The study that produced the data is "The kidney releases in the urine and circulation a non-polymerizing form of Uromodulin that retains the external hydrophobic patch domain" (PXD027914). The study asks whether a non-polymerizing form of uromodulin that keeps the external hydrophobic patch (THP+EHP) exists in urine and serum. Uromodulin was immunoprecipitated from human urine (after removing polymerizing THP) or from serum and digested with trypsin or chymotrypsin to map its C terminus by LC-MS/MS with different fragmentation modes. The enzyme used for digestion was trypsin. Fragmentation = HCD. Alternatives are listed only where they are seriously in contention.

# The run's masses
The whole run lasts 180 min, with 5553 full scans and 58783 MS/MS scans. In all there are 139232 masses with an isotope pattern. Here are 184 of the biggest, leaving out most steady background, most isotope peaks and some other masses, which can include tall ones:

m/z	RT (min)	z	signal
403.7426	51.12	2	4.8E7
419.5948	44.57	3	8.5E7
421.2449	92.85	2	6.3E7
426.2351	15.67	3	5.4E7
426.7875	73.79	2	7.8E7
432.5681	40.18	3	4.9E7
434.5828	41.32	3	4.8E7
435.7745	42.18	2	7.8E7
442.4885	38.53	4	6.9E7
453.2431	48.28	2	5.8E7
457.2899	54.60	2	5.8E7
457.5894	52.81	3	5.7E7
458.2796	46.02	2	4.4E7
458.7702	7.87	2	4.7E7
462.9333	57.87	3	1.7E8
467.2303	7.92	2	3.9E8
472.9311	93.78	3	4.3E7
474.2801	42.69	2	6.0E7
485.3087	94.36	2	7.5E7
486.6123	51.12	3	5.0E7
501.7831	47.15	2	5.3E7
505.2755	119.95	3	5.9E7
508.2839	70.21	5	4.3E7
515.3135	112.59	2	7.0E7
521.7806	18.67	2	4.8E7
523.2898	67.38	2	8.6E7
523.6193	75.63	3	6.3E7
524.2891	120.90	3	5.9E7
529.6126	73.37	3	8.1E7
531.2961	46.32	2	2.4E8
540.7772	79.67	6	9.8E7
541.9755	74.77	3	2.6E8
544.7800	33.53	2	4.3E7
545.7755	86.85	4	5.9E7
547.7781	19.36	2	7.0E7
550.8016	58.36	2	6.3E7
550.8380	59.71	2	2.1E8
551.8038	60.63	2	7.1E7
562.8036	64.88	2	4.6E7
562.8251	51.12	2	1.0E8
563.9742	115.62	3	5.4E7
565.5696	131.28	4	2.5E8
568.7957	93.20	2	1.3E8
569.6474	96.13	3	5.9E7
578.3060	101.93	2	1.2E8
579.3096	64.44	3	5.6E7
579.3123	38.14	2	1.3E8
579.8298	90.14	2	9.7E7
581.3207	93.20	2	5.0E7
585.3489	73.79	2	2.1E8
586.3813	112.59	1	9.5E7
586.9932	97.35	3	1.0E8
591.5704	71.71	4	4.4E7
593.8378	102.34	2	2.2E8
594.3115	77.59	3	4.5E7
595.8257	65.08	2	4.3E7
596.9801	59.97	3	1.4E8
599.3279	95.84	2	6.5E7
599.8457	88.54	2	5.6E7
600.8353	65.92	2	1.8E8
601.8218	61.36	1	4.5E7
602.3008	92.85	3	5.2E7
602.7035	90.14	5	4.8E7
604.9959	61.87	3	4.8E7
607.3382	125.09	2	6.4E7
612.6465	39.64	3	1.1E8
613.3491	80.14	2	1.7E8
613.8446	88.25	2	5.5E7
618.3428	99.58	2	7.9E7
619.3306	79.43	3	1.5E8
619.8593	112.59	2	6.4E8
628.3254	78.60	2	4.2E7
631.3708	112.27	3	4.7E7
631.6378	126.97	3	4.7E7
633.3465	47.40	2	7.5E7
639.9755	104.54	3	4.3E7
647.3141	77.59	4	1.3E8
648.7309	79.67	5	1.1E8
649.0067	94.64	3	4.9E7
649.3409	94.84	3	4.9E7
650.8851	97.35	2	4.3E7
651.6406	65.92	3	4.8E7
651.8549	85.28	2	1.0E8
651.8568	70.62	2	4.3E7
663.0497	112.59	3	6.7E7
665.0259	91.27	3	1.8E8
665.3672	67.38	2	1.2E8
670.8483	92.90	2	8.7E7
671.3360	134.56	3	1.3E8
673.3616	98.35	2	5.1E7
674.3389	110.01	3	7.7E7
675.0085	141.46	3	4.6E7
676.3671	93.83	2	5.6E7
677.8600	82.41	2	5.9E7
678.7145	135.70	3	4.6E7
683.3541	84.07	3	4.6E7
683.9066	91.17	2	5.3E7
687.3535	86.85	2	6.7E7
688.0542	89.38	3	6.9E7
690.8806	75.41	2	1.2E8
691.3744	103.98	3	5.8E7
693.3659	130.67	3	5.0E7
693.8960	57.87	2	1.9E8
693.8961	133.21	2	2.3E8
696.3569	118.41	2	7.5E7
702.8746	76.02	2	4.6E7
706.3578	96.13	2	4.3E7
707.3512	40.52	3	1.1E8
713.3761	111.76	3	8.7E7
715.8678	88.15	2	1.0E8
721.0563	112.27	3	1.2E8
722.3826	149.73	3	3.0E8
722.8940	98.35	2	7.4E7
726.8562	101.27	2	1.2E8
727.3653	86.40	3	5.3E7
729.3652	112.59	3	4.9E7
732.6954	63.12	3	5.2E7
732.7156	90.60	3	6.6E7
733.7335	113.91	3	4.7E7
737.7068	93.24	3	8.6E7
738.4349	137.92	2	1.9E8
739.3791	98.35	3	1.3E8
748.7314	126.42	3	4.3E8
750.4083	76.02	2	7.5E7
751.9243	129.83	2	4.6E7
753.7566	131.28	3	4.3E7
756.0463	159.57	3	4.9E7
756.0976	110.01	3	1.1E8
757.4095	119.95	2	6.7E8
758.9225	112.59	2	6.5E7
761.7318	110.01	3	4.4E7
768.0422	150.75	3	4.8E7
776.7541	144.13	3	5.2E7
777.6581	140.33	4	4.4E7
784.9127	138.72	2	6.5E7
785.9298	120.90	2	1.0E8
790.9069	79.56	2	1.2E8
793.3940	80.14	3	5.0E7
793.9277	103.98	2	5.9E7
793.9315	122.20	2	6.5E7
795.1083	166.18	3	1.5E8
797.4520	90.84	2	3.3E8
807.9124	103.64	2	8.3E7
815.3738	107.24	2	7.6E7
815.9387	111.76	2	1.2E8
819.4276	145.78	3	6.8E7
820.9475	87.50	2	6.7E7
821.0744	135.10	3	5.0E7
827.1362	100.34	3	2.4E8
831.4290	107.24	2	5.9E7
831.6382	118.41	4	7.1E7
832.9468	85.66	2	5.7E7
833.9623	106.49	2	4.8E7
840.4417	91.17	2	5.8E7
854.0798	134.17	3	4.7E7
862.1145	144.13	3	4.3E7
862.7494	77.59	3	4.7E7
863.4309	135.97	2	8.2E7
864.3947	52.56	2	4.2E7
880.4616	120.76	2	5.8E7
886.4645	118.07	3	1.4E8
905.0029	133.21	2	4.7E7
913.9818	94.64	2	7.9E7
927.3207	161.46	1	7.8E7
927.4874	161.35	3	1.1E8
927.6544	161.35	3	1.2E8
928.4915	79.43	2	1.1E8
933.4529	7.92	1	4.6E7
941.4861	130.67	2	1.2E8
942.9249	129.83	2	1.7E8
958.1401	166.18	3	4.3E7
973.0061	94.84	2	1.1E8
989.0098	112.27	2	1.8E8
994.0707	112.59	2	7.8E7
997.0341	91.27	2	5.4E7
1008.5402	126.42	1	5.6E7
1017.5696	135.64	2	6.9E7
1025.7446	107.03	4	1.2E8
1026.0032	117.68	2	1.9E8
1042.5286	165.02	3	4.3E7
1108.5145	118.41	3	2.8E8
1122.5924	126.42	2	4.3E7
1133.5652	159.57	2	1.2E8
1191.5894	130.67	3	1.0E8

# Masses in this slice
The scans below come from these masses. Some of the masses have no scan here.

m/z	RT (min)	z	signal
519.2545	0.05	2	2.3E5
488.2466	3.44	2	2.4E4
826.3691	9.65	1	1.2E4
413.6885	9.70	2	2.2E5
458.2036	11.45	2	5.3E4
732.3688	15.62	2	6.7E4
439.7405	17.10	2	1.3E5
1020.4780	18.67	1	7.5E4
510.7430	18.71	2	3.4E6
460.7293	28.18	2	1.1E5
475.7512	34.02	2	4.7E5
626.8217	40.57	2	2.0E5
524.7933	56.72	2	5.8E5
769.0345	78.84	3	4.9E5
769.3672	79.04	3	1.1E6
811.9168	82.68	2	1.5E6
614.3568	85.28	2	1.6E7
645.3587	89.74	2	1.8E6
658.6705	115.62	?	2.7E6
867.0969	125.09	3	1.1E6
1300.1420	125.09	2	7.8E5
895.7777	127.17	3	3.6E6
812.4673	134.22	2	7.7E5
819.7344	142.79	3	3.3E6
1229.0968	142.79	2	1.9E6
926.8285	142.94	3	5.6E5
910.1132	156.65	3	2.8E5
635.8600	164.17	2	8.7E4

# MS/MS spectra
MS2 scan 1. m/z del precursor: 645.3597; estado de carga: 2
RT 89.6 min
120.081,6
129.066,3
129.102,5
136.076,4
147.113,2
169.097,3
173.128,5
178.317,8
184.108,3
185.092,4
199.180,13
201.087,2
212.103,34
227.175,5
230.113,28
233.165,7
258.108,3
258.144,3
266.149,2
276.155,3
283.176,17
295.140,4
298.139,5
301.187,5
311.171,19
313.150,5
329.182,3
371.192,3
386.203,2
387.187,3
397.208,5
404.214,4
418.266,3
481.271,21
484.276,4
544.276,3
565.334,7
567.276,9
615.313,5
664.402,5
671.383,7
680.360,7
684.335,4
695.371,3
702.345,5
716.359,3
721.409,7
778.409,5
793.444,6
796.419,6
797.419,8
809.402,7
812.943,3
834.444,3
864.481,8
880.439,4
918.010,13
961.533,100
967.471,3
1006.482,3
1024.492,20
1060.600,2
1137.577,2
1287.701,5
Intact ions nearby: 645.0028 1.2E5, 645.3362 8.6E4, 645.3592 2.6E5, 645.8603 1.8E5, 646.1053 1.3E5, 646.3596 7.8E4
Matched peaks:
- 147.11: y1 +K
- 418.27: y4 +ASI
- 565.33: y5 +F
- 664.40: y6 +V
- 793.44: y7 +E
- 864.48: y8 +A
- 961.53: y9 +P
- 481.27: y9²⁺
- 1060.60: y10 +V
- 129.07: b2 +GA
- 230.11: b3 +T
- 329.18: b4 +V
- 129.10: y1-H2O
- 212.10: b3-H2O
- 311.17: b4-H2O
- 301.19: a4
- 169.10: int PA
- 201.09: int AE
- 298.14: int PAE
- 397.21: int VPAE
- 544.28: int PAEVF
- 615.31: int PAEVFA
- 120.08: imm(F)
Possible peptides:
- GATVPAEVFASIK (99%)
Probable co-eluting peptide: LLGAEPNTLGSAELYQEK/3 at m/z 645.00, with b2 227.18, y2 276.16, y3 404.21, b5 484.28, y4 567.28, y5 680.36, b7 695.37, b8 796.42, y6 809.40, y7 880.44, y8 967.47, y9 1024.49, y10 1137.58

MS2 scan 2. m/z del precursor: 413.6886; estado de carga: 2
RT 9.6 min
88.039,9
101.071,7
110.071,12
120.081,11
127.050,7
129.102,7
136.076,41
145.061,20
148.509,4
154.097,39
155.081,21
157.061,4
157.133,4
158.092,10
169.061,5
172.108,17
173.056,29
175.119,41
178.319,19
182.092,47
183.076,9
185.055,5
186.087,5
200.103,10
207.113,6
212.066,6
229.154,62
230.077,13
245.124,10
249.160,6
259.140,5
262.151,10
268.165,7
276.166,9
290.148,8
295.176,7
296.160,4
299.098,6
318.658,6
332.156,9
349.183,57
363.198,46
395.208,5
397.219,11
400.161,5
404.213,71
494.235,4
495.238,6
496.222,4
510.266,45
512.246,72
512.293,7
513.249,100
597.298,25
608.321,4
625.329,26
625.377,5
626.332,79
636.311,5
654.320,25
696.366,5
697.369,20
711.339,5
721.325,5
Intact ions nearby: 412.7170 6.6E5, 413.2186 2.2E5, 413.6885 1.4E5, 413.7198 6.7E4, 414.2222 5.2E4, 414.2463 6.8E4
Matched peaks:
- 175.12: y1 +R
- 276.17: y2 +T
- 363.20: y3 +S
- 510.27: y4 +F
- 597.30: y5 +S
- 654.32: y6 +G
- 711.34: y7 +G
- 173.06: b2 +DG
- 230.08: b3 +G
- 158.09: y1-NH3
- 259.14: y2-NH3
- 290.15: y5-H2O²⁺
- 636.31: y6-H2O
- 318.66: y6-H2O²⁺
- 212.07: b3-H2O
- 299.10: b4-H2O
- 88.04: a1
- 145.06: a2
- 120.08: imm(F)
Possible peptides:
- DGGSFSTR (99%)
Probable co-eluting peptide: QAIYSSR/2 at m/z 412.72, with b2 200.10, y2 262.15, y3 349.18, y4 512.25, y5 625.33, y6 696.37

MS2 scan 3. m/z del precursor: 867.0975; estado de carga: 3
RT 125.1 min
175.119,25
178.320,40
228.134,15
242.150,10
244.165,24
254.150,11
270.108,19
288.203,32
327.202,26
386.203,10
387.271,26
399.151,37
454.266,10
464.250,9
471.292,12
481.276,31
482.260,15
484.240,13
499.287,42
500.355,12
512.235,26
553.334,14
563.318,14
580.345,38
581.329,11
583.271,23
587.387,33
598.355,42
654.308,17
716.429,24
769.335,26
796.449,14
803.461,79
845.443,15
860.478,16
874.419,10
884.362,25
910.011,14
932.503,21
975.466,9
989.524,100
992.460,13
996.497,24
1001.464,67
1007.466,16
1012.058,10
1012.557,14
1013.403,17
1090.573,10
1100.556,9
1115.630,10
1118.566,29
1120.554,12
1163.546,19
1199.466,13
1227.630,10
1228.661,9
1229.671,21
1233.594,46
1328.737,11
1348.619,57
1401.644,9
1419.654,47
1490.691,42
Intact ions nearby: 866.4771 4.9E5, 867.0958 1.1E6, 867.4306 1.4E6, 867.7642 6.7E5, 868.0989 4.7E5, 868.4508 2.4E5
Matched peaks:
- 175.12: y1 +R
- 288.20: y2 +L
- 387.27: y3 +V
- 500.36: y4 +L
- 587.39: y5 +S
- 716.43: y6 +E
- 803.46: y7 +S
- 932.50: y8 +E
- 989.52: y9 +G
- 1118.57: y10 +E
- 1233.59: y11 +D
- 1348.62: y12 +D
- 1419.65: y13 +A
- 1490.69: y14 +A
- 1001.46: y19²⁺
- 386.20: b4
- 499.29: b5 +L
- 598.36: b6 +V
- 996.50: b10
- 1100.56: y10-H2O
- 1401.64: y13-H2O
- 992.46: y19-H2O²⁺
- 254.15: b3-H2O
- 481.28: b5-H2O
- 482.26: b5-NH3
- 580.35: b6-H2O
- 581.33: b6-NH3
- 244.17: a3
- 471.29: a5
- 228.13: int NL
- 270.11: int PGD
- 327.20: int VNL
- 399.15: int PGDE
- 512.24: int PGDEI
- 583.27: int PGDEIA
Possible peptides:
- ATVNLVPGDEIAADDEGESESLVLR (99%)

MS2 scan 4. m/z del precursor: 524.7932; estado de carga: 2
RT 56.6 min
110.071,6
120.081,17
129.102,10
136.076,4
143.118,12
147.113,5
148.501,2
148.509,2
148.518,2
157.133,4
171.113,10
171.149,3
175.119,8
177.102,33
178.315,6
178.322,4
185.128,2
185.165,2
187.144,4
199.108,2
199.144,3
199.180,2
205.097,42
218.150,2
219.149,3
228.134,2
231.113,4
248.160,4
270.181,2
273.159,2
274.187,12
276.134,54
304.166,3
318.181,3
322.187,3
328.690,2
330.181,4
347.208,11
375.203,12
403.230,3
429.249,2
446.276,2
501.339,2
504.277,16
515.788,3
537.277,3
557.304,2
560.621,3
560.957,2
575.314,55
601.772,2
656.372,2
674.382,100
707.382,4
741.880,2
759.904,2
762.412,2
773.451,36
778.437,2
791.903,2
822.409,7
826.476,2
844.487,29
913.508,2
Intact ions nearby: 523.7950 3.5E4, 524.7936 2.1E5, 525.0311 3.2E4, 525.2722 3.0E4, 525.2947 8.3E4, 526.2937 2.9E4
Matched peaks:
- 175.12: y1 +R
- 274.19: y2 +V
- 403.23: y3 +E
- 504.28: y4 +T
- 575.31: y5 +A
- 674.38: y6 +V
- 773.45: y7 +V
- 844.49: y8 +A
- 205.10: b2 +GF
- 276.13: b3 +A
- 375.20: b4 +V
- 557.30: y5-H2O
- 656.37: y6-H2O
- 328.69: y6-H2O²⁺
- 826.48: y8-H2O
- 177.10: a2
- 347.21: a4
- 515.79: p-H2O²⁺
- 143.12: int AV-CO
- 171.11: int AV
- 171.15: int VV-CO
- 199.14: int VV
- 270.18: int AVV
- 318.18: int FAV
- 120.08: imm(F)
Possible peptides:
- GFAVVATEVR (99%)

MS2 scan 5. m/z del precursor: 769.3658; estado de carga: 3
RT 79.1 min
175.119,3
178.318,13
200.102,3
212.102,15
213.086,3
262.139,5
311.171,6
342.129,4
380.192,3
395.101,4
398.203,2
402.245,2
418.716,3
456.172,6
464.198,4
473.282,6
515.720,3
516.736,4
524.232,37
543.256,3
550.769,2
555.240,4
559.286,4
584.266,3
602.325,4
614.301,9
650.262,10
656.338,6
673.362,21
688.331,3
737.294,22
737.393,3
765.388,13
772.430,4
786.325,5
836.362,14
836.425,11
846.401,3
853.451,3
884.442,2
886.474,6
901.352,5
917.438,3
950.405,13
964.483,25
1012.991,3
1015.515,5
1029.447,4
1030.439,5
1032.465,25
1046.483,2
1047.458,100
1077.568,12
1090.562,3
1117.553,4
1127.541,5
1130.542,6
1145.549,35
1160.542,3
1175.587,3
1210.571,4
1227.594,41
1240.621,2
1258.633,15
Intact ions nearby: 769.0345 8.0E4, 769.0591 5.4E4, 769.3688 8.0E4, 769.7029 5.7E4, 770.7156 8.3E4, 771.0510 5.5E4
Matched peaks:
- 262.14: y2 +DK
- 464.20: y4 +SD
- 650.26: y6 +GE
- 737.29: y7 +S
- 836.36: y8 +V
- 950.41: y9 +N
- 1047.46: y10 +P
- 524.23: y10²⁺
- 1160.54: y11 +I
- 559.29: b5
- 688.33: b6 +E
- 846.40: b8 +GT
- 917.44: b9 +A
- 1032.47: b10 +D
- 516.74: b10²⁺
- 1145.55: b11 +L
- 1258.63: b12 +I
- 1029.45: y10-H2O
- 1030.44: y10-NH3
- 515.72: y10-NH3²⁺
- 1127.54: b11-H2O
- 1240.62: b12-H2O
- 1117.55: a11
- 212.10: int PN
- 311.17: int PNV
- 398.20: int PNVS
- 584.27: int PNVSGE
Possible peptides:
- MKAEVEGTADLIPNVSGESDDK as its M+1 isotope (99%)

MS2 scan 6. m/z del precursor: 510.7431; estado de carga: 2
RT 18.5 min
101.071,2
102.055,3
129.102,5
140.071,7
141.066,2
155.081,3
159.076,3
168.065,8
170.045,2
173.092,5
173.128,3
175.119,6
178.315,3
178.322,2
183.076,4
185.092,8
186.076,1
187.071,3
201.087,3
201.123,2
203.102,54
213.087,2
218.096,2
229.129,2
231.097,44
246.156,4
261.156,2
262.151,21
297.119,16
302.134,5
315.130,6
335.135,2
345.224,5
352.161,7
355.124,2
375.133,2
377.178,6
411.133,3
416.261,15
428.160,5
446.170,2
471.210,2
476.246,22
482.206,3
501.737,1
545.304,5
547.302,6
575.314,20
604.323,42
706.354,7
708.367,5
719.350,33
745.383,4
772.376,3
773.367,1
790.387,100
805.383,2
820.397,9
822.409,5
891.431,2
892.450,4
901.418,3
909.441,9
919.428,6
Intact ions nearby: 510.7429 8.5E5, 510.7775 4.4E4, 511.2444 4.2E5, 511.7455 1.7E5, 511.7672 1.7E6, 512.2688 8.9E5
Matched peaks:
- 175.12: y1 +R
- 262.15: y2 +S
- 377.18: y3 +D
- 476.25: y4 +V
- 575.31: y5 +V
- 706.35: y6 +M
- 820.40: y7 +N
- 891.43: y8 +A
- 201.09: b2 +EA
- 315.13: b3 +N
- 446.17: b4 +M
- 183.08: b2-H2O
- 297.12: b3-H2O
- 428.16: b4-H2O
- 102.06: a1
- 173.09: a2
- 501.74: p-H2O²⁺
- 302.13: int VDS
Possible peptides:
- EANMVVDSR (99%)

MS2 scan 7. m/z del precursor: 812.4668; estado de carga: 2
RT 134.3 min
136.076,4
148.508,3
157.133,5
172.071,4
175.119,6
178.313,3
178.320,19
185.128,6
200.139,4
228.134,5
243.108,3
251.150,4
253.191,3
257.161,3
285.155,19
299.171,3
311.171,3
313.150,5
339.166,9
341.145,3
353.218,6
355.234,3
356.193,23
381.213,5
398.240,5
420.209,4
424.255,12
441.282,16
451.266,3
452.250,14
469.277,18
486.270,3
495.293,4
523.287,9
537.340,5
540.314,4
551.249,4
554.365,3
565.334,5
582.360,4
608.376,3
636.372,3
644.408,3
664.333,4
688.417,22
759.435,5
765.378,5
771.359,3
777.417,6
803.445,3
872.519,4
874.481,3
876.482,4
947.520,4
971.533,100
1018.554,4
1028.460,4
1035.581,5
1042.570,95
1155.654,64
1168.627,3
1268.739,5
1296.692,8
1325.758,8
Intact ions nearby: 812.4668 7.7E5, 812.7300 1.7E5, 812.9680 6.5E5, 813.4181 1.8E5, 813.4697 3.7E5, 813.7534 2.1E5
Matched peaks:
- 175.12: y1 +R
- 688.42: y6
- 803.45: y7 +D
- 874.48: y8 +A
- 971.53: y9 +P
- 486.27: y9²⁺
- 1042.57: y10 +A
- 1155.65: y11 +I
- 1268.74: y12 +L
- 1325.76: y13 +G
- 185.13: b2 +AL
- 299.17: b3 +N
- 356.19: b4 +G
- 469.28: b5 +L
- 582.36: b6 +I
- 257.16: y2-NH3
- 339.17: b4-NH3
- 451.27: b5-H2O
- 452.25: b5-NH3
- 565.33: b6-NH3
- 636.37: b7-NH3
- 157.13: a2
- 441.28: a5
- 554.37: a6
- 172.07: int NG
- 200.14: int LN-CO
- 228.13: int LN
- 285.16: int LNG
- 353.22: int IAPA
- 355.23: int GLIA
- 398.24: int LNGL
Possible peptides:
- ALNGLIAPADMGLIVR (99%)

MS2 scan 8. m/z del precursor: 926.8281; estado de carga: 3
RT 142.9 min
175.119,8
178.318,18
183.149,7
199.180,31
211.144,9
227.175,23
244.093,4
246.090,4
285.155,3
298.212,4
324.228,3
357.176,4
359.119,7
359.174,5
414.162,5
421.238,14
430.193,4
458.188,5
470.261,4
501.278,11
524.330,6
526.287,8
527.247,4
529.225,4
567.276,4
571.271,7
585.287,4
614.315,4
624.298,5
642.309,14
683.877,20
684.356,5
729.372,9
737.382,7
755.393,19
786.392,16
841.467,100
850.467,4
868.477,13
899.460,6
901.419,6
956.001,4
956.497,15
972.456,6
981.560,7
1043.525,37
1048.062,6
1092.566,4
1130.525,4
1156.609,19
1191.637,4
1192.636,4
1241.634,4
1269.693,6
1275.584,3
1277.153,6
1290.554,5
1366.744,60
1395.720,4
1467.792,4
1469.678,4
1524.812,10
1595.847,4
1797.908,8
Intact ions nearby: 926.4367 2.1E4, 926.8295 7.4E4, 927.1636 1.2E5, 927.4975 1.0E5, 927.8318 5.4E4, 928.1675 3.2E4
Matched peaks:
- 175.12: y1 +R
- 524.33: y4 +HLV
- 841.47: y7 +PGY
- 421.24: y7²⁺
- 956.50: y8 +D
- 1043.53: y9 +S
- 1156.61: y10 +I
- 1269.69: y11 +L
- 1366.74: y12 +P
- 683.88: y12²⁺
- 1467.79: y13 +T
- 1524.81: y14 +G
- 1595.85: y15 +A
- 1797.91: y17 +SD
- 899.46: y17²⁺
- 956.00: y18²⁺ +I
- 1048.06: y20²⁺ +AL
- 227.18: b2 +LL
- 298.21: b3 +A
- 470.26: b5 +GD
- 585.29: b6 +D
- 684.36: b7 +V
- 755.39: b8 +A
- 868.48: b9 +L
- 981.56: b10 +I
- 567.28: b6-H2O
- 737.38: b8-H2O
- 850.47: b9-H2O
- 199.18: a2
- 183.15: int PL-CO
- 211.14: int PL
- 244.09: int AGD
- 324.23: int PLI
- 357.18: int LAGD
- 359.12: int AGDD
- 526.29: int PLISD
Possible peptides:
- LLAGDDVALISDAGTPLISDPGYHLVR (99%)

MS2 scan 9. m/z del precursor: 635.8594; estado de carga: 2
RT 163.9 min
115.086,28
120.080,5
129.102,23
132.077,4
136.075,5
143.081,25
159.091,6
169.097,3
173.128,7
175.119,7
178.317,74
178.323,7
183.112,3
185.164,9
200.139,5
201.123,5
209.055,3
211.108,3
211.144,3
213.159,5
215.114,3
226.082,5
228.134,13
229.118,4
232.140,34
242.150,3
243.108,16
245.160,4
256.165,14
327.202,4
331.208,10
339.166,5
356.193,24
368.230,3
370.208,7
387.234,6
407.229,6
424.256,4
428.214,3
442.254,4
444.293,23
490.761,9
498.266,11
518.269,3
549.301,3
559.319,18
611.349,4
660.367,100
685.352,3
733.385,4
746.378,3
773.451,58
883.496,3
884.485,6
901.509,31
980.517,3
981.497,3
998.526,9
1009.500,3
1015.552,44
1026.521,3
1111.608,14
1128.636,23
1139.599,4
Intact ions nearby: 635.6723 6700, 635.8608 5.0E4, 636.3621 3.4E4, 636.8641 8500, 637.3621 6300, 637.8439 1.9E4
Matched peaks:
- 175.12: y1 +R
- 232.14: y2 +G
- 331.21: y3 +V
- 444.29: y4 +L
- 559.32: y5 +D
- 660.37: y6 +T
- 773.45: y7 +I
- 901.51: y8 +Q
- 1015.55: y9 +N
- 1128.64: y10 +L
- 143.08: b1 +[+43.0058]-V
- 256.17: b2 +L
- 370.21: b3 +N
- 498.27: b4 +Q
- 611.35: b5 +I
- 215.11: y2-NH3
- 883.50: y8-H2O
- 884.49: y8-NH3
- 442.25: y8-H2O²⁺
- 998.53: y9-NH3
- 1111.61: y10-NH3
- 115.09: a1
- 185.16: int LV-CO
- 200.14: int LN-CO
- 201.12: int DL-CO
- 213.16: int LV
- 228.13: int LN
- 229.12: int DL
- 242.15: int QI
- 243.11: int NQ
- 356.19: int LNQ
Possible peptides:
- [+43.0058]-VLNQITDLVGR (85%)

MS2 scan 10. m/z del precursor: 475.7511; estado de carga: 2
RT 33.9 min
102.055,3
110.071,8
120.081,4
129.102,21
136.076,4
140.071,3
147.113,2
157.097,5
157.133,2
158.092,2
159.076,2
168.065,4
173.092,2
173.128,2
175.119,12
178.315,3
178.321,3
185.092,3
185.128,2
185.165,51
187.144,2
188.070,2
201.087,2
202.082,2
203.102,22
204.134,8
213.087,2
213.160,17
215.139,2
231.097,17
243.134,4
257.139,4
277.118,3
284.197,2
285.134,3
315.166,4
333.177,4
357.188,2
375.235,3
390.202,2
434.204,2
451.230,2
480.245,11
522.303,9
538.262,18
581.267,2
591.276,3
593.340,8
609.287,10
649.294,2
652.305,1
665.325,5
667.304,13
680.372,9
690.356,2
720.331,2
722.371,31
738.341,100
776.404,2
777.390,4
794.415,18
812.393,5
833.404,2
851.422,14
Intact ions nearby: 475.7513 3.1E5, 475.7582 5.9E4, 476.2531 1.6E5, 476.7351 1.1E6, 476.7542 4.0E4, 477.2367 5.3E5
Matched peaks:
- 175.12: y1 +R
- 451.23: y3 +FE
- 538.26: y4 +S
- 667.30: y5 +E
- 738.34: y6 +A
- 851.42: y7 +I
- 213.16: b2 +VI
- 284.20: b3 +A
- 158.09: y1-NH3
- 434.20: y3-NH3
- 649.29: y5-H2O
- 720.33: y6-H2O
- 185.17: a2
- 157.13: int IA-CO
- 173.09: int AE-CO
- 185.13: int IA
- 201.09: int AE
- 277.12: int FE
- 102.06: imm(E)
- 120.08: imm(F)
Possible peptides:
- VIAESFER (50%)
- VLAESFER (50%)
Leucine and isoleucine cannot be told apart here.

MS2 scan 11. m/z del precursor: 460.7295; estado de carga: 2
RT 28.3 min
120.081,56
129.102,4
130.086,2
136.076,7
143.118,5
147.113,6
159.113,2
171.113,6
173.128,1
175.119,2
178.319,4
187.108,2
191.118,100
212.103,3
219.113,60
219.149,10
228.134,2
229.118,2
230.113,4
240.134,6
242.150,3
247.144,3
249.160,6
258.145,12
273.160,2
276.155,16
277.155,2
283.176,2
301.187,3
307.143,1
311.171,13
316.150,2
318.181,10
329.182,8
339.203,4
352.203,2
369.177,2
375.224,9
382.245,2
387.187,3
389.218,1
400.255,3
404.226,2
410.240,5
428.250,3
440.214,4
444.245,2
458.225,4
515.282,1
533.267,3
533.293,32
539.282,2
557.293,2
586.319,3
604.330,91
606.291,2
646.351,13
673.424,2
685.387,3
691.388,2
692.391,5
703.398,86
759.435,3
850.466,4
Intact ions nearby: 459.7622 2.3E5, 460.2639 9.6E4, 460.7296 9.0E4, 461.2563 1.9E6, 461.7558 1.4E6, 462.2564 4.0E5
Matched peaks:
- 147.11: y1 +K
- 307.14: y2 +C[+57.0215]
- 606.29: y5 +DAL
- 129.10: y1-H2O
- 130.09: y1-NH3
Possible peptides:
- NSLDALC[+57.0215]K (90%)
Probable co-eluting peptide: AFVAASVEK/2 at m/z 461.26, with b2 219.11, y2 276.16, b3 318.18, y3 375.22, b4 389.22, y5 533.29, y6 604.33, b7 646.35, y7 703.40, y8 850.47

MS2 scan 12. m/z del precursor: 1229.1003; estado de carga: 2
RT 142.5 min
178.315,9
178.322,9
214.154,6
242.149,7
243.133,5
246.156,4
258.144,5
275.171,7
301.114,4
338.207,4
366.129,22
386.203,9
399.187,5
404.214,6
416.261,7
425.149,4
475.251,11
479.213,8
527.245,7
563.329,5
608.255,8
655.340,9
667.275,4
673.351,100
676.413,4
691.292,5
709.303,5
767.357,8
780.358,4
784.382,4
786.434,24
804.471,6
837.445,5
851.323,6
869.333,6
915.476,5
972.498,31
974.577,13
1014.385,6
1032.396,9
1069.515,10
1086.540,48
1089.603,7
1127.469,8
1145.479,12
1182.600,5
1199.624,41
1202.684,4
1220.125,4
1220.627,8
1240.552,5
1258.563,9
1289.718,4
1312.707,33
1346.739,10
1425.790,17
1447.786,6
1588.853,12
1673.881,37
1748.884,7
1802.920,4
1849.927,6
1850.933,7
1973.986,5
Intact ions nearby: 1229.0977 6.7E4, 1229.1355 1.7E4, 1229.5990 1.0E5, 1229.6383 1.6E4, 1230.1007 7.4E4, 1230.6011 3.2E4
Matched peaks:
- 275.17: y2 +QK
- 404.21: y3 +E
- 475.25: y4 +A
- 673.35: y6 +PT
- 786.43: y7 +L
- 915.48: y8 +E
- 972.50: y9 +G
- 1086.54: y10 +N
- 1199.62: y11 +L
- 1312.71: y12 +L
- 1425.79: y13 +L
- 1588.85: y14 +Y
- 1748.88: y15 +C[+57.0215]
- 1849.93: y16 +T
- 366.13: b3 +SDY
- 479.21: b4 +L
- 608.26: b5 +E
- 709.30: b6 +T
- 869.33: b7 +C[+57.0215]
- 1032.40: b8 +Y
- 1145.48: b9 +L
- 1258.56: b10 +L
- 258.14: y2-NH3
- 386.20: y3-H2O
- 655.34: y6-H2O
- 1069.52: y10-NH3
- 1182.60: y11-NH3
- 691.29: b6-H2O
- 851.32: b7-H2O
- 1014.39: b8-H2O
- 1127.47: b9-H2O
- 1240.55: b10-H2O
- 243.13: int LE
- 301.11: int NGE
- 399.19: int PTAE
- 425.15: int TC[+57.0215]Y
- 527.25: int PTAEQ
- 1850.93: y16 isotope
Possible peptides:
- SDYLETC[+57.0215]YLLLNGELPTAEQK (99%)

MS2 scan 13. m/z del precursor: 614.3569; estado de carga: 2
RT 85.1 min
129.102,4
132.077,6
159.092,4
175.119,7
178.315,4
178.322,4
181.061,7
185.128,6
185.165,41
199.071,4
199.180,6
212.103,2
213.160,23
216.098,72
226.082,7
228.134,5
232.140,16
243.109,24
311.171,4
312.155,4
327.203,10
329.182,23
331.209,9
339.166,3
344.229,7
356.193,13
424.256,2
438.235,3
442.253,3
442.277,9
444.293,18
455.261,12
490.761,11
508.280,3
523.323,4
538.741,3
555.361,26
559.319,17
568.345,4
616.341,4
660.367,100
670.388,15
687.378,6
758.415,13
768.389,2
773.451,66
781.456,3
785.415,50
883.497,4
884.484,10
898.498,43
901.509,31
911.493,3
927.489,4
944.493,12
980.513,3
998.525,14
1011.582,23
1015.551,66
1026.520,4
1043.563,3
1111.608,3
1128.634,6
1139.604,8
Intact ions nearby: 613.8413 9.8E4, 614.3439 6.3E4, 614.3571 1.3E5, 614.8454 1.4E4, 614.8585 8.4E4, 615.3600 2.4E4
Against scan 9, the neutral mass is about 43.01 Da lighter. Shared peaks include that scan's y3, y4, y5, y6, y7, y8, y9 and y10. Shifted by that mass: scan 9's b2 to 213.16, b3 to 327.20, b4 to 455.26, b5 to 568.35.
Matched peaks:
- 175.12: y1 +R
- 232.14: y2 +G
- 331.21: y3 +V
- 444.29: y4 +L
- 559.32: y5 +D
- 660.37: y6 +T
- 773.45: y7 +I
- 901.51: y8 +Q
- 1015.55: y9 +N
- 508.28: y9²⁺
- 1128.63: y10 +L
- 213.16: b2 +VL
- 327.20: b3 +N
- 455.26: b4 +Q
- 568.35: b5 +I
- 883.50: y8-H2O
- 884.48: y8-NH3
- 442.25: y8-H2O²⁺
- 998.53: y9-NH3
- 1111.61: y10-NH3
- 438.24: b4-NH3
- 185.17: a2
- 228.13: int LN
- 243.11: int NQ
- 356.19: int LNQ
Possible peptides:
- VLNQITDLVGR (99%)

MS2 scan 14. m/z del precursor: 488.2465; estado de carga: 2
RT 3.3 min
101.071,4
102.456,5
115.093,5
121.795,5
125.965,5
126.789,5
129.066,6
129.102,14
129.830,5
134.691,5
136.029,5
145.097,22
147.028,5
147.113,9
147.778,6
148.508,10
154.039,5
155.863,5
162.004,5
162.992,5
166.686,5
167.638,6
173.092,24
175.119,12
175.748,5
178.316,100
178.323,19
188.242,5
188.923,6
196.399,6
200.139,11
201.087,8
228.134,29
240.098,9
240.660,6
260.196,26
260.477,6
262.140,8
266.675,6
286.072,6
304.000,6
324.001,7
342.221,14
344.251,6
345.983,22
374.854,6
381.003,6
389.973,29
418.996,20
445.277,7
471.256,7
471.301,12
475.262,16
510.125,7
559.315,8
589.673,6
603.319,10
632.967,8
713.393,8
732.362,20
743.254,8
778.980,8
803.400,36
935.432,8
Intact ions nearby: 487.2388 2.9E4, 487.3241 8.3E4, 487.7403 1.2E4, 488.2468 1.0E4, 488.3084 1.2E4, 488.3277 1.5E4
Matched peaks:
- 175.12: y1 +R
- 475.26: y4 +VNS
- 603.32: y5 +Q
- 732.36: y6 +E
- 803.40: y7 +A
- 173.09: b2 +TA
- 145.10: a2
- 101.07: imm(Q)
Possible peptides:
- TAAEQVNSR (90%)

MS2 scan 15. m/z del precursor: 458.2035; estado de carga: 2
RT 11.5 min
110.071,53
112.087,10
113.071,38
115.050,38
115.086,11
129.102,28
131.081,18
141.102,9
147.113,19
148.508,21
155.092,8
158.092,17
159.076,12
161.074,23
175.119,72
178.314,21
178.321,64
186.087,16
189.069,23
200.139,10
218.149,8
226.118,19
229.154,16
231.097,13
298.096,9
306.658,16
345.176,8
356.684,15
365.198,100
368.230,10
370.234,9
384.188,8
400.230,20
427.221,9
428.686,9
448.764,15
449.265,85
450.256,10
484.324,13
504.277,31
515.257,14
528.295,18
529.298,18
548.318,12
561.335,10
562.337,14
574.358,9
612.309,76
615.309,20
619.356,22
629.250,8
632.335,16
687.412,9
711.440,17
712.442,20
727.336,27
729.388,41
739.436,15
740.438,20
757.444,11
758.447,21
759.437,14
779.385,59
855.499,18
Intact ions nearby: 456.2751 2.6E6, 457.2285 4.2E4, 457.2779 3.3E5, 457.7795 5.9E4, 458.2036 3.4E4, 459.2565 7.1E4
Matched peaks:
- 175.12: y1 +R
- 400.23: y3 +QP
- 515.26: y4 +D
- 612.31: y5 +P
- 306.66: y5²⁺
- 727.34: y6 +D
- 189.07: b2 +GM
- 158.09: y1-NH3
- 161.07: a2
- 112.09: imm(R-NH3)
Possible peptides:
- GMDPDQPR (99%)
Probable co-eluting peptide: HC[+57.0215]APYLR/2 at m/z 458.73, with b2 298.10, y4 548.32, y5 619.36, b5 629.25, y6 779.39

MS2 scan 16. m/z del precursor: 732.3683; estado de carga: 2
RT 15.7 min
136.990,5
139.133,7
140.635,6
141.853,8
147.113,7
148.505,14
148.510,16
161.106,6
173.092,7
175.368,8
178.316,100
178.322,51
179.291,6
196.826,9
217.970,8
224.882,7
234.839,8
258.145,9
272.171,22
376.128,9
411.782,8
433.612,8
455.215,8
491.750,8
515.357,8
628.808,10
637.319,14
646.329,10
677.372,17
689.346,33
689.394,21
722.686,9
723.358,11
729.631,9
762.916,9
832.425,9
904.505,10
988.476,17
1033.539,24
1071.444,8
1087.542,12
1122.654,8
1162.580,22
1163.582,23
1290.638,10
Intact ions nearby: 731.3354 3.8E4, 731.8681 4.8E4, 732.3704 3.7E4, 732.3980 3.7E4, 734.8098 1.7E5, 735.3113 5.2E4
Matched peaks:
- 272.17: y2 +PR
- 677.37: y5 +NYK
- 904.51: y7 +NI
- 1033.54: y8 +E
- 1162.58: y9 +E
- 1290.64: y10 +Q
- 173.09: b2 +AT
- 637.32: y10-NH3²⁺
- 723.36: p-NH3²⁺
- 1163.58: y9 isotope
Possible peptides:
- ATQEENINYKPR as its M+1 isotope (99%)

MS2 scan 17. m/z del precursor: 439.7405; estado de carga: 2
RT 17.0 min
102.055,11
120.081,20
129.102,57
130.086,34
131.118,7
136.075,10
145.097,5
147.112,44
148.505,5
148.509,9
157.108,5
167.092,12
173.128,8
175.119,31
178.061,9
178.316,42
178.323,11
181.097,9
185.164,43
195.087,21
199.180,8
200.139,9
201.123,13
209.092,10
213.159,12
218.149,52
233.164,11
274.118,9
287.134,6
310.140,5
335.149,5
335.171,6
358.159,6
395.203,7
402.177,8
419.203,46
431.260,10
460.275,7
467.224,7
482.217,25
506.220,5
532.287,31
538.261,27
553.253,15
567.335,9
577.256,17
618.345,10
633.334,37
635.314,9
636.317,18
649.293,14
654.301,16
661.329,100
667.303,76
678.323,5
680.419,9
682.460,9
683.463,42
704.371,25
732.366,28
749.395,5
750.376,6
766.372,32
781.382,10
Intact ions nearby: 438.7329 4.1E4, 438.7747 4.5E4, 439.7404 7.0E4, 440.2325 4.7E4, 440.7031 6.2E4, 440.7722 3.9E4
Matched peaks:
- 147.11: y1 +K
- 218.15: y2 +A
- 460.28: y4 +LE
- 419.20: b3 +RFD
- 532.29: b4 +L
- 661.33: b5 +E
- 732.37: b6 +A
- 129.10: y1-H2O
- 130.09: y1-NH3
- 200.14: y2-H2O
- 201.12: y2-NH3
- 402.18: b3-NH3
- 633.33: a5
- 704.37: a6
- 358.16: int DLE
- 102.06: imm(E)
- 120.08: imm(F)
Possible peptides:
- RFDLEAK (90%)

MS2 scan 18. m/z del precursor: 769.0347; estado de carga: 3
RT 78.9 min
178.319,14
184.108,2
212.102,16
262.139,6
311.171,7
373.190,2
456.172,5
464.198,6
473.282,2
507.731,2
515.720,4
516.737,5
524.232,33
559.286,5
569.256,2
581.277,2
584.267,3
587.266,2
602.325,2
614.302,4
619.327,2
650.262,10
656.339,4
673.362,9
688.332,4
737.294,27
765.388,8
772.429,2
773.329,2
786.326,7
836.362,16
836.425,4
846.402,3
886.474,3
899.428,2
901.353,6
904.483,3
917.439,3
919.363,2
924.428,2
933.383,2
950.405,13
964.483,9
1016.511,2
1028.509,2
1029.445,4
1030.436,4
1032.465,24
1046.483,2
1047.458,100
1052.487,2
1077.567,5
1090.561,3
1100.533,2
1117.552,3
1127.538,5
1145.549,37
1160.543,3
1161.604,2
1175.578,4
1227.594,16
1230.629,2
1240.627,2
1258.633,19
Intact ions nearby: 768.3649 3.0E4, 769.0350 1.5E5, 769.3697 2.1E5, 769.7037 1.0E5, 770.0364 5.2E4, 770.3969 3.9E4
Matched peaks:
- 262.14: y2 +DK
- 464.20: y4 +SD
- 650.26: y6 +GE
- 737.29: y7 +S
- 836.36: y8 +V
- 950.41: y9 +N
- 1047.46: y10 +P
- 524.23: y10²⁺
- 1160.54: y11 +I
- 559.29: b5
- 688.33: b6 +E
- 846.40: b8 +GT
- 917.44: b9 +A
- 1032.47: b10 +D
- 516.74: b10²⁺
- 1145.55: b11 +L
- 1258.63: b12 +I
- 933.38: y9-NH3
- 1029.45: y10-H2O
- 1030.44: y10-NH3
- 515.72: y10-NH3²⁺
- 899.43: b9-H2O
- 507.73: b10-H2O²⁺
- 1127.54: b11-H2O
- 1240.63: b12-H2O
- 1117.55: a11
- 184.11: int PN-CO
- 212.10: int PN
- 311.17: int PNV
- 584.27: int PNVSGE
Possible peptides:
- MKAEVEGTADLIPNVSGESDDK (99%)

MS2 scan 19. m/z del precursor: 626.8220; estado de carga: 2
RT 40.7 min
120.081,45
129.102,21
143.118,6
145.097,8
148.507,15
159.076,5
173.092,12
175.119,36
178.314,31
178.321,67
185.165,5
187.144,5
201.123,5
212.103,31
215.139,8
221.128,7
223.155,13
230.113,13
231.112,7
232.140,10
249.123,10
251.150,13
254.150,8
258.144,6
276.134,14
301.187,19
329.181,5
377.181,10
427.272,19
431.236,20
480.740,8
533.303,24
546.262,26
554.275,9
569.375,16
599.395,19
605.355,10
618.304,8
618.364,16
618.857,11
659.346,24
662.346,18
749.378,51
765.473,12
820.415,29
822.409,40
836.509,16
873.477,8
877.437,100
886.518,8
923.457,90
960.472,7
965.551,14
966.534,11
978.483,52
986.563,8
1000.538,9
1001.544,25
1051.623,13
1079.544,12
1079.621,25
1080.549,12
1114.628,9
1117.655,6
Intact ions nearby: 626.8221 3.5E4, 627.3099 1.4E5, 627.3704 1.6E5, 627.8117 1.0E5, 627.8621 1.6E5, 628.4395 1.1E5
Matched peaks:
- 175.12: y1 +R
- 232.14: y2 +G
- 431.24: y4 +AQ
- 546.26: y5 +D
- 659.35: y6 +I
- 822.41: y7 +Y
- 923.46: y8 +T
- 1079.54: y10 +GV
- 173.09: b2 +AT
- 230.11: b3 +G
- 329.18: b4 +V
- 212.10: b3-H2O
- 145.10: a2
- 301.19: a4
- 258.14: int TGV
- 1080.55: y10 isotope
Possible peptides:
- ATGVTYIDAQGR as its M+1 isotope (99%)

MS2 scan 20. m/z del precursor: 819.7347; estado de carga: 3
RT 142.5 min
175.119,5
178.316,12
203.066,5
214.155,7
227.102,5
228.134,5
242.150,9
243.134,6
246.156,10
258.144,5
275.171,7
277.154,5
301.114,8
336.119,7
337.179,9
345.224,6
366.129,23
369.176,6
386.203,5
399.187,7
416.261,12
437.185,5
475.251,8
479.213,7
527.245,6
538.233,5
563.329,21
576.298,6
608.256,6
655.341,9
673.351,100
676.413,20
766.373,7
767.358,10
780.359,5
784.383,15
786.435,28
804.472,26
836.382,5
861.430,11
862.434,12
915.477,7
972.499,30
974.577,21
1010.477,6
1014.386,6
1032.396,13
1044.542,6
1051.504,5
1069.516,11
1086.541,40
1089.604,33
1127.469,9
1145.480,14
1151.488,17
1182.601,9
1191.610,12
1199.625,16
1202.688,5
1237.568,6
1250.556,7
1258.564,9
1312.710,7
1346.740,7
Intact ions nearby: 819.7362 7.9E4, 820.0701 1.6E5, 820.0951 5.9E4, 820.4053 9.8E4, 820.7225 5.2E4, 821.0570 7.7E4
The same neutral mass as scan 12, at another charge and at about the same time. Recurring here: scan 12's y4, y6, y7, y8, y9, y10, y11 and y12.
Matched peaks:
- 275.17: y2 +QK
- 475.25: y4 +AE
- 576.30: y5 +T
- 673.35: y6 +P
- 337.18: y6²⁺
- 786.44: y7 +L
- 915.48: y8 +E
- 972.50: y9 +G
- 1086.54: y10 +N
- 1199.63: y11 +L
- 1312.71: y12 +L
- 203.07: b2 +SD
- 366.13: b3 +Y
- 479.21: b4 +L
- 608.26: b5 +E
- 1032.40: b8 +TC[+57.0215]Y
- 1145.48: b9 +L
- 1258.56: b10 +L
- 258.14: y2-NH3
- 386.20: y3-H2O
- 655.34: y6-H2O
- 1069.52: y10-NH3
- 1182.60: y11-NH3
- 1014.39: b8-H2O
- 1127.47: b9-H2O
- 228.13: int LN
- 243.13: int LE
- 277.15: int YL
- 301.11: int NGE
- 399.19: int PTAE
- 437.19: int C[+57.0215]YL
- 527.25: int PTAEQ
- 538.23: int TC[+57.0215]YL
Possible peptides:
- SDYLETC[+57.0215]YLLLNGELPTAEQK (99%)

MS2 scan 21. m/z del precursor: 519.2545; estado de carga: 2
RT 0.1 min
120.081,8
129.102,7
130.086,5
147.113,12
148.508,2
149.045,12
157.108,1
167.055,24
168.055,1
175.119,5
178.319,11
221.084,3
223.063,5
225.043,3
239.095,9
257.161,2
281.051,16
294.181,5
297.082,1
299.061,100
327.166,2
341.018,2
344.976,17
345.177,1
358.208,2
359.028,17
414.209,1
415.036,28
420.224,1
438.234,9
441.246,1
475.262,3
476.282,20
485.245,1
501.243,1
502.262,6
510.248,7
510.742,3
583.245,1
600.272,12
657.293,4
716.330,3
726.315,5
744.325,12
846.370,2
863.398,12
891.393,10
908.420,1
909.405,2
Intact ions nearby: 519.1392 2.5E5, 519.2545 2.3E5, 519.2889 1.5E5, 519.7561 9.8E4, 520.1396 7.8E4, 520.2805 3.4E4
Matched peaks:
- 147.11: y1 +K
- 294.18: y2 +F
- 438.23: y4 +GS
- 414.21: b3 +RQE
- 485.25: b4 +A
- 600.27: b5 +D
- 657.29: b6 +G
- 744.33: b7 +S
- 891.39: b8 +F
- 129.10: y1-H2O
- 130.09: y1-NH3
- 420.22: y4-H2O
- 583.25: b5-NH3
- 726.32: b7-H2O
- 716.33: a7
- 863.40: a8
- 510.25: p-H2O²⁺
- 510.74: p-NH3²⁺
- 120.08: imm(F)
Possible peptides:
- RQEADGSFK (99%)

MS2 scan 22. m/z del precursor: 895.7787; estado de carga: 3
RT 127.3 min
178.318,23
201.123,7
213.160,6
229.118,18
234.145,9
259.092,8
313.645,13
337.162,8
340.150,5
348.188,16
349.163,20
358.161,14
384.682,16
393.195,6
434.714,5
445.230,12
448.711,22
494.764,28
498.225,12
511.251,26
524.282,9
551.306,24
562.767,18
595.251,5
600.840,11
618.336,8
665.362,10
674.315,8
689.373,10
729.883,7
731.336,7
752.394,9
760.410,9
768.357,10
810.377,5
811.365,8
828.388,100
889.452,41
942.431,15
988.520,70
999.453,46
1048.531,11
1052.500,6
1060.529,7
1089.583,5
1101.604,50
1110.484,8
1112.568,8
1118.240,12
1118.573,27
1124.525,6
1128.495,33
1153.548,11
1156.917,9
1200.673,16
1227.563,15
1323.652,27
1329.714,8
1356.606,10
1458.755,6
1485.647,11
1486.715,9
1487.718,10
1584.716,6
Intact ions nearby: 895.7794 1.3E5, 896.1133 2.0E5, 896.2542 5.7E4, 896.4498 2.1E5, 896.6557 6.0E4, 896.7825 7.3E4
Matched peaks:
- 234.15: y2 +SK
- 348.19: y3 +N
- 511.25: y4 +Y
- 674.32: y5 +Y
- 731.34: y6 +G
- 828.39: y7 +P
- 942.43: y8 +N
- 999.45: y9 +G
- 1128.50: y10 +E
- 1227.56: y11 +V
- 1356.61: y12 +E
- 1485.65: y13 +E
- 1584.72: y14 +V
- 337.16: b3 +AQH
- 618.34: b6 +PLA
- 689.37: b7 +A
- 760.41: b8 +A
- 889.45: b9 +E
- 445.23: b9²⁺
- 988.52: b10 +V
- 494.76: b10²⁺
- 1101.60: b11 +I
- 551.31: b11²⁺
- 1200.67: b12 +V
- 600.84: b12²⁺
- 1329.71: b13 +E
- 665.36: b13²⁺
- 1458.76: b14 +E
- 729.88: b14²⁺
- 810.38: y7-H2O
- 811.37: y7-NH3
- 1110.48: y10-H2O
- 201.12: int EV-CO
- 213.16: int VI
- 229.12: int EV
- 259.09: int EE
- 340.15: int VEE-H2O
- 358.16: int VEE
- 595.25: int PGYYN
Possible peptides:
- AQHPLAAAEVIVEEVEGNPGYYNSK (99%)
Probable co-eluting peptide: M[+15.9949]RGHQAAQLDPLGLWQRPAPADLSINHYGLTNADLDTTFR/5 at m/z 896.05, with b4 498.23, y4 524.28, y6 752.39, b7 768.36, y9 1052.50, b10 1124.53, y10 1153.55, y12 1323.65, y13 1486.72

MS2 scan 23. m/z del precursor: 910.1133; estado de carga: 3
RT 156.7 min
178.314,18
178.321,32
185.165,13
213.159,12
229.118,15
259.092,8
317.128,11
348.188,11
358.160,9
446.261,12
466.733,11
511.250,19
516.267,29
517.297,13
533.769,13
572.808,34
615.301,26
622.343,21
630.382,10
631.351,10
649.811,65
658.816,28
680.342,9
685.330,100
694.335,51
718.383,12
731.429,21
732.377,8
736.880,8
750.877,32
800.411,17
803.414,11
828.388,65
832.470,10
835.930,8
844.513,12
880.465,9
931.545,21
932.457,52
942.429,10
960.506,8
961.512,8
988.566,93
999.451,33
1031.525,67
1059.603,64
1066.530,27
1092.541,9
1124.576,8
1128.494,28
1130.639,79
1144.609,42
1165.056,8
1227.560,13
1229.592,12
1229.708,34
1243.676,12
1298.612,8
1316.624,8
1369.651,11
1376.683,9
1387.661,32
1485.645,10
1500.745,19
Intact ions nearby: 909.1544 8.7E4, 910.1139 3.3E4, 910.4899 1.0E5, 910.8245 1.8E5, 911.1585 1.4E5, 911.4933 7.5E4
Matched peaks: no assignments
Possible peptides: unassigned

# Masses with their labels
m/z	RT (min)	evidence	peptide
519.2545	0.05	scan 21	RQEADGSFK
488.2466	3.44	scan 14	TAAEQVNSR
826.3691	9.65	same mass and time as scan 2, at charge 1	DGGSFSTR
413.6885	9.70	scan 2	DGGSFSTR
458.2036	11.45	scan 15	GMDPDQPR
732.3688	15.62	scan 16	ATQEENINYKPR as its M+1 isotope
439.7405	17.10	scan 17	RFDLEAK
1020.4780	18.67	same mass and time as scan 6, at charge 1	EANMVVDSR
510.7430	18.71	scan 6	EANMVVDSR
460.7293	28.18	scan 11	NSLDALC[+57.0215]K
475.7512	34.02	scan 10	VIAESFER (I or L uncertain)
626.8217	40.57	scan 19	ATGVTYIDAQGR as its M+1 isotope
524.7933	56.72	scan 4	GFAVVATEVR
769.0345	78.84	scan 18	MKAEVEGTADLIPNVSGESDDK
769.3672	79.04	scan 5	MKAEVEGTADLIPNVSGESDDK as its M+1 isotope
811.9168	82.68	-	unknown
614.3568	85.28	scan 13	VLNQITDLVGR
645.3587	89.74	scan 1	GATVPAEVFASIK
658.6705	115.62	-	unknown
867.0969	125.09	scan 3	ATVNLVPGDEIAADDEGESESLVLR
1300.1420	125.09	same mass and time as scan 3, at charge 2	ATVNLVPGDEIAADDEGESESLVLR
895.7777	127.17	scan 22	AQHPLAAAEVIVEEVEGNPGYYNSK
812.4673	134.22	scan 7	ALNGLIAPADMGLIVR
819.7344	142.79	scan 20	SDYLETC[+57.0215]YLLLNGELPTAEQK
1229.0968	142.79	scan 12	SDYLETC[+57.0215]YLLLNGELPTAEQK
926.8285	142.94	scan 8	LLAGDDVALISDAGTPLISDPGYHLVR
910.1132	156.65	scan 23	unknown
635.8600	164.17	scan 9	[+43.0058]-VLNQITDLVGR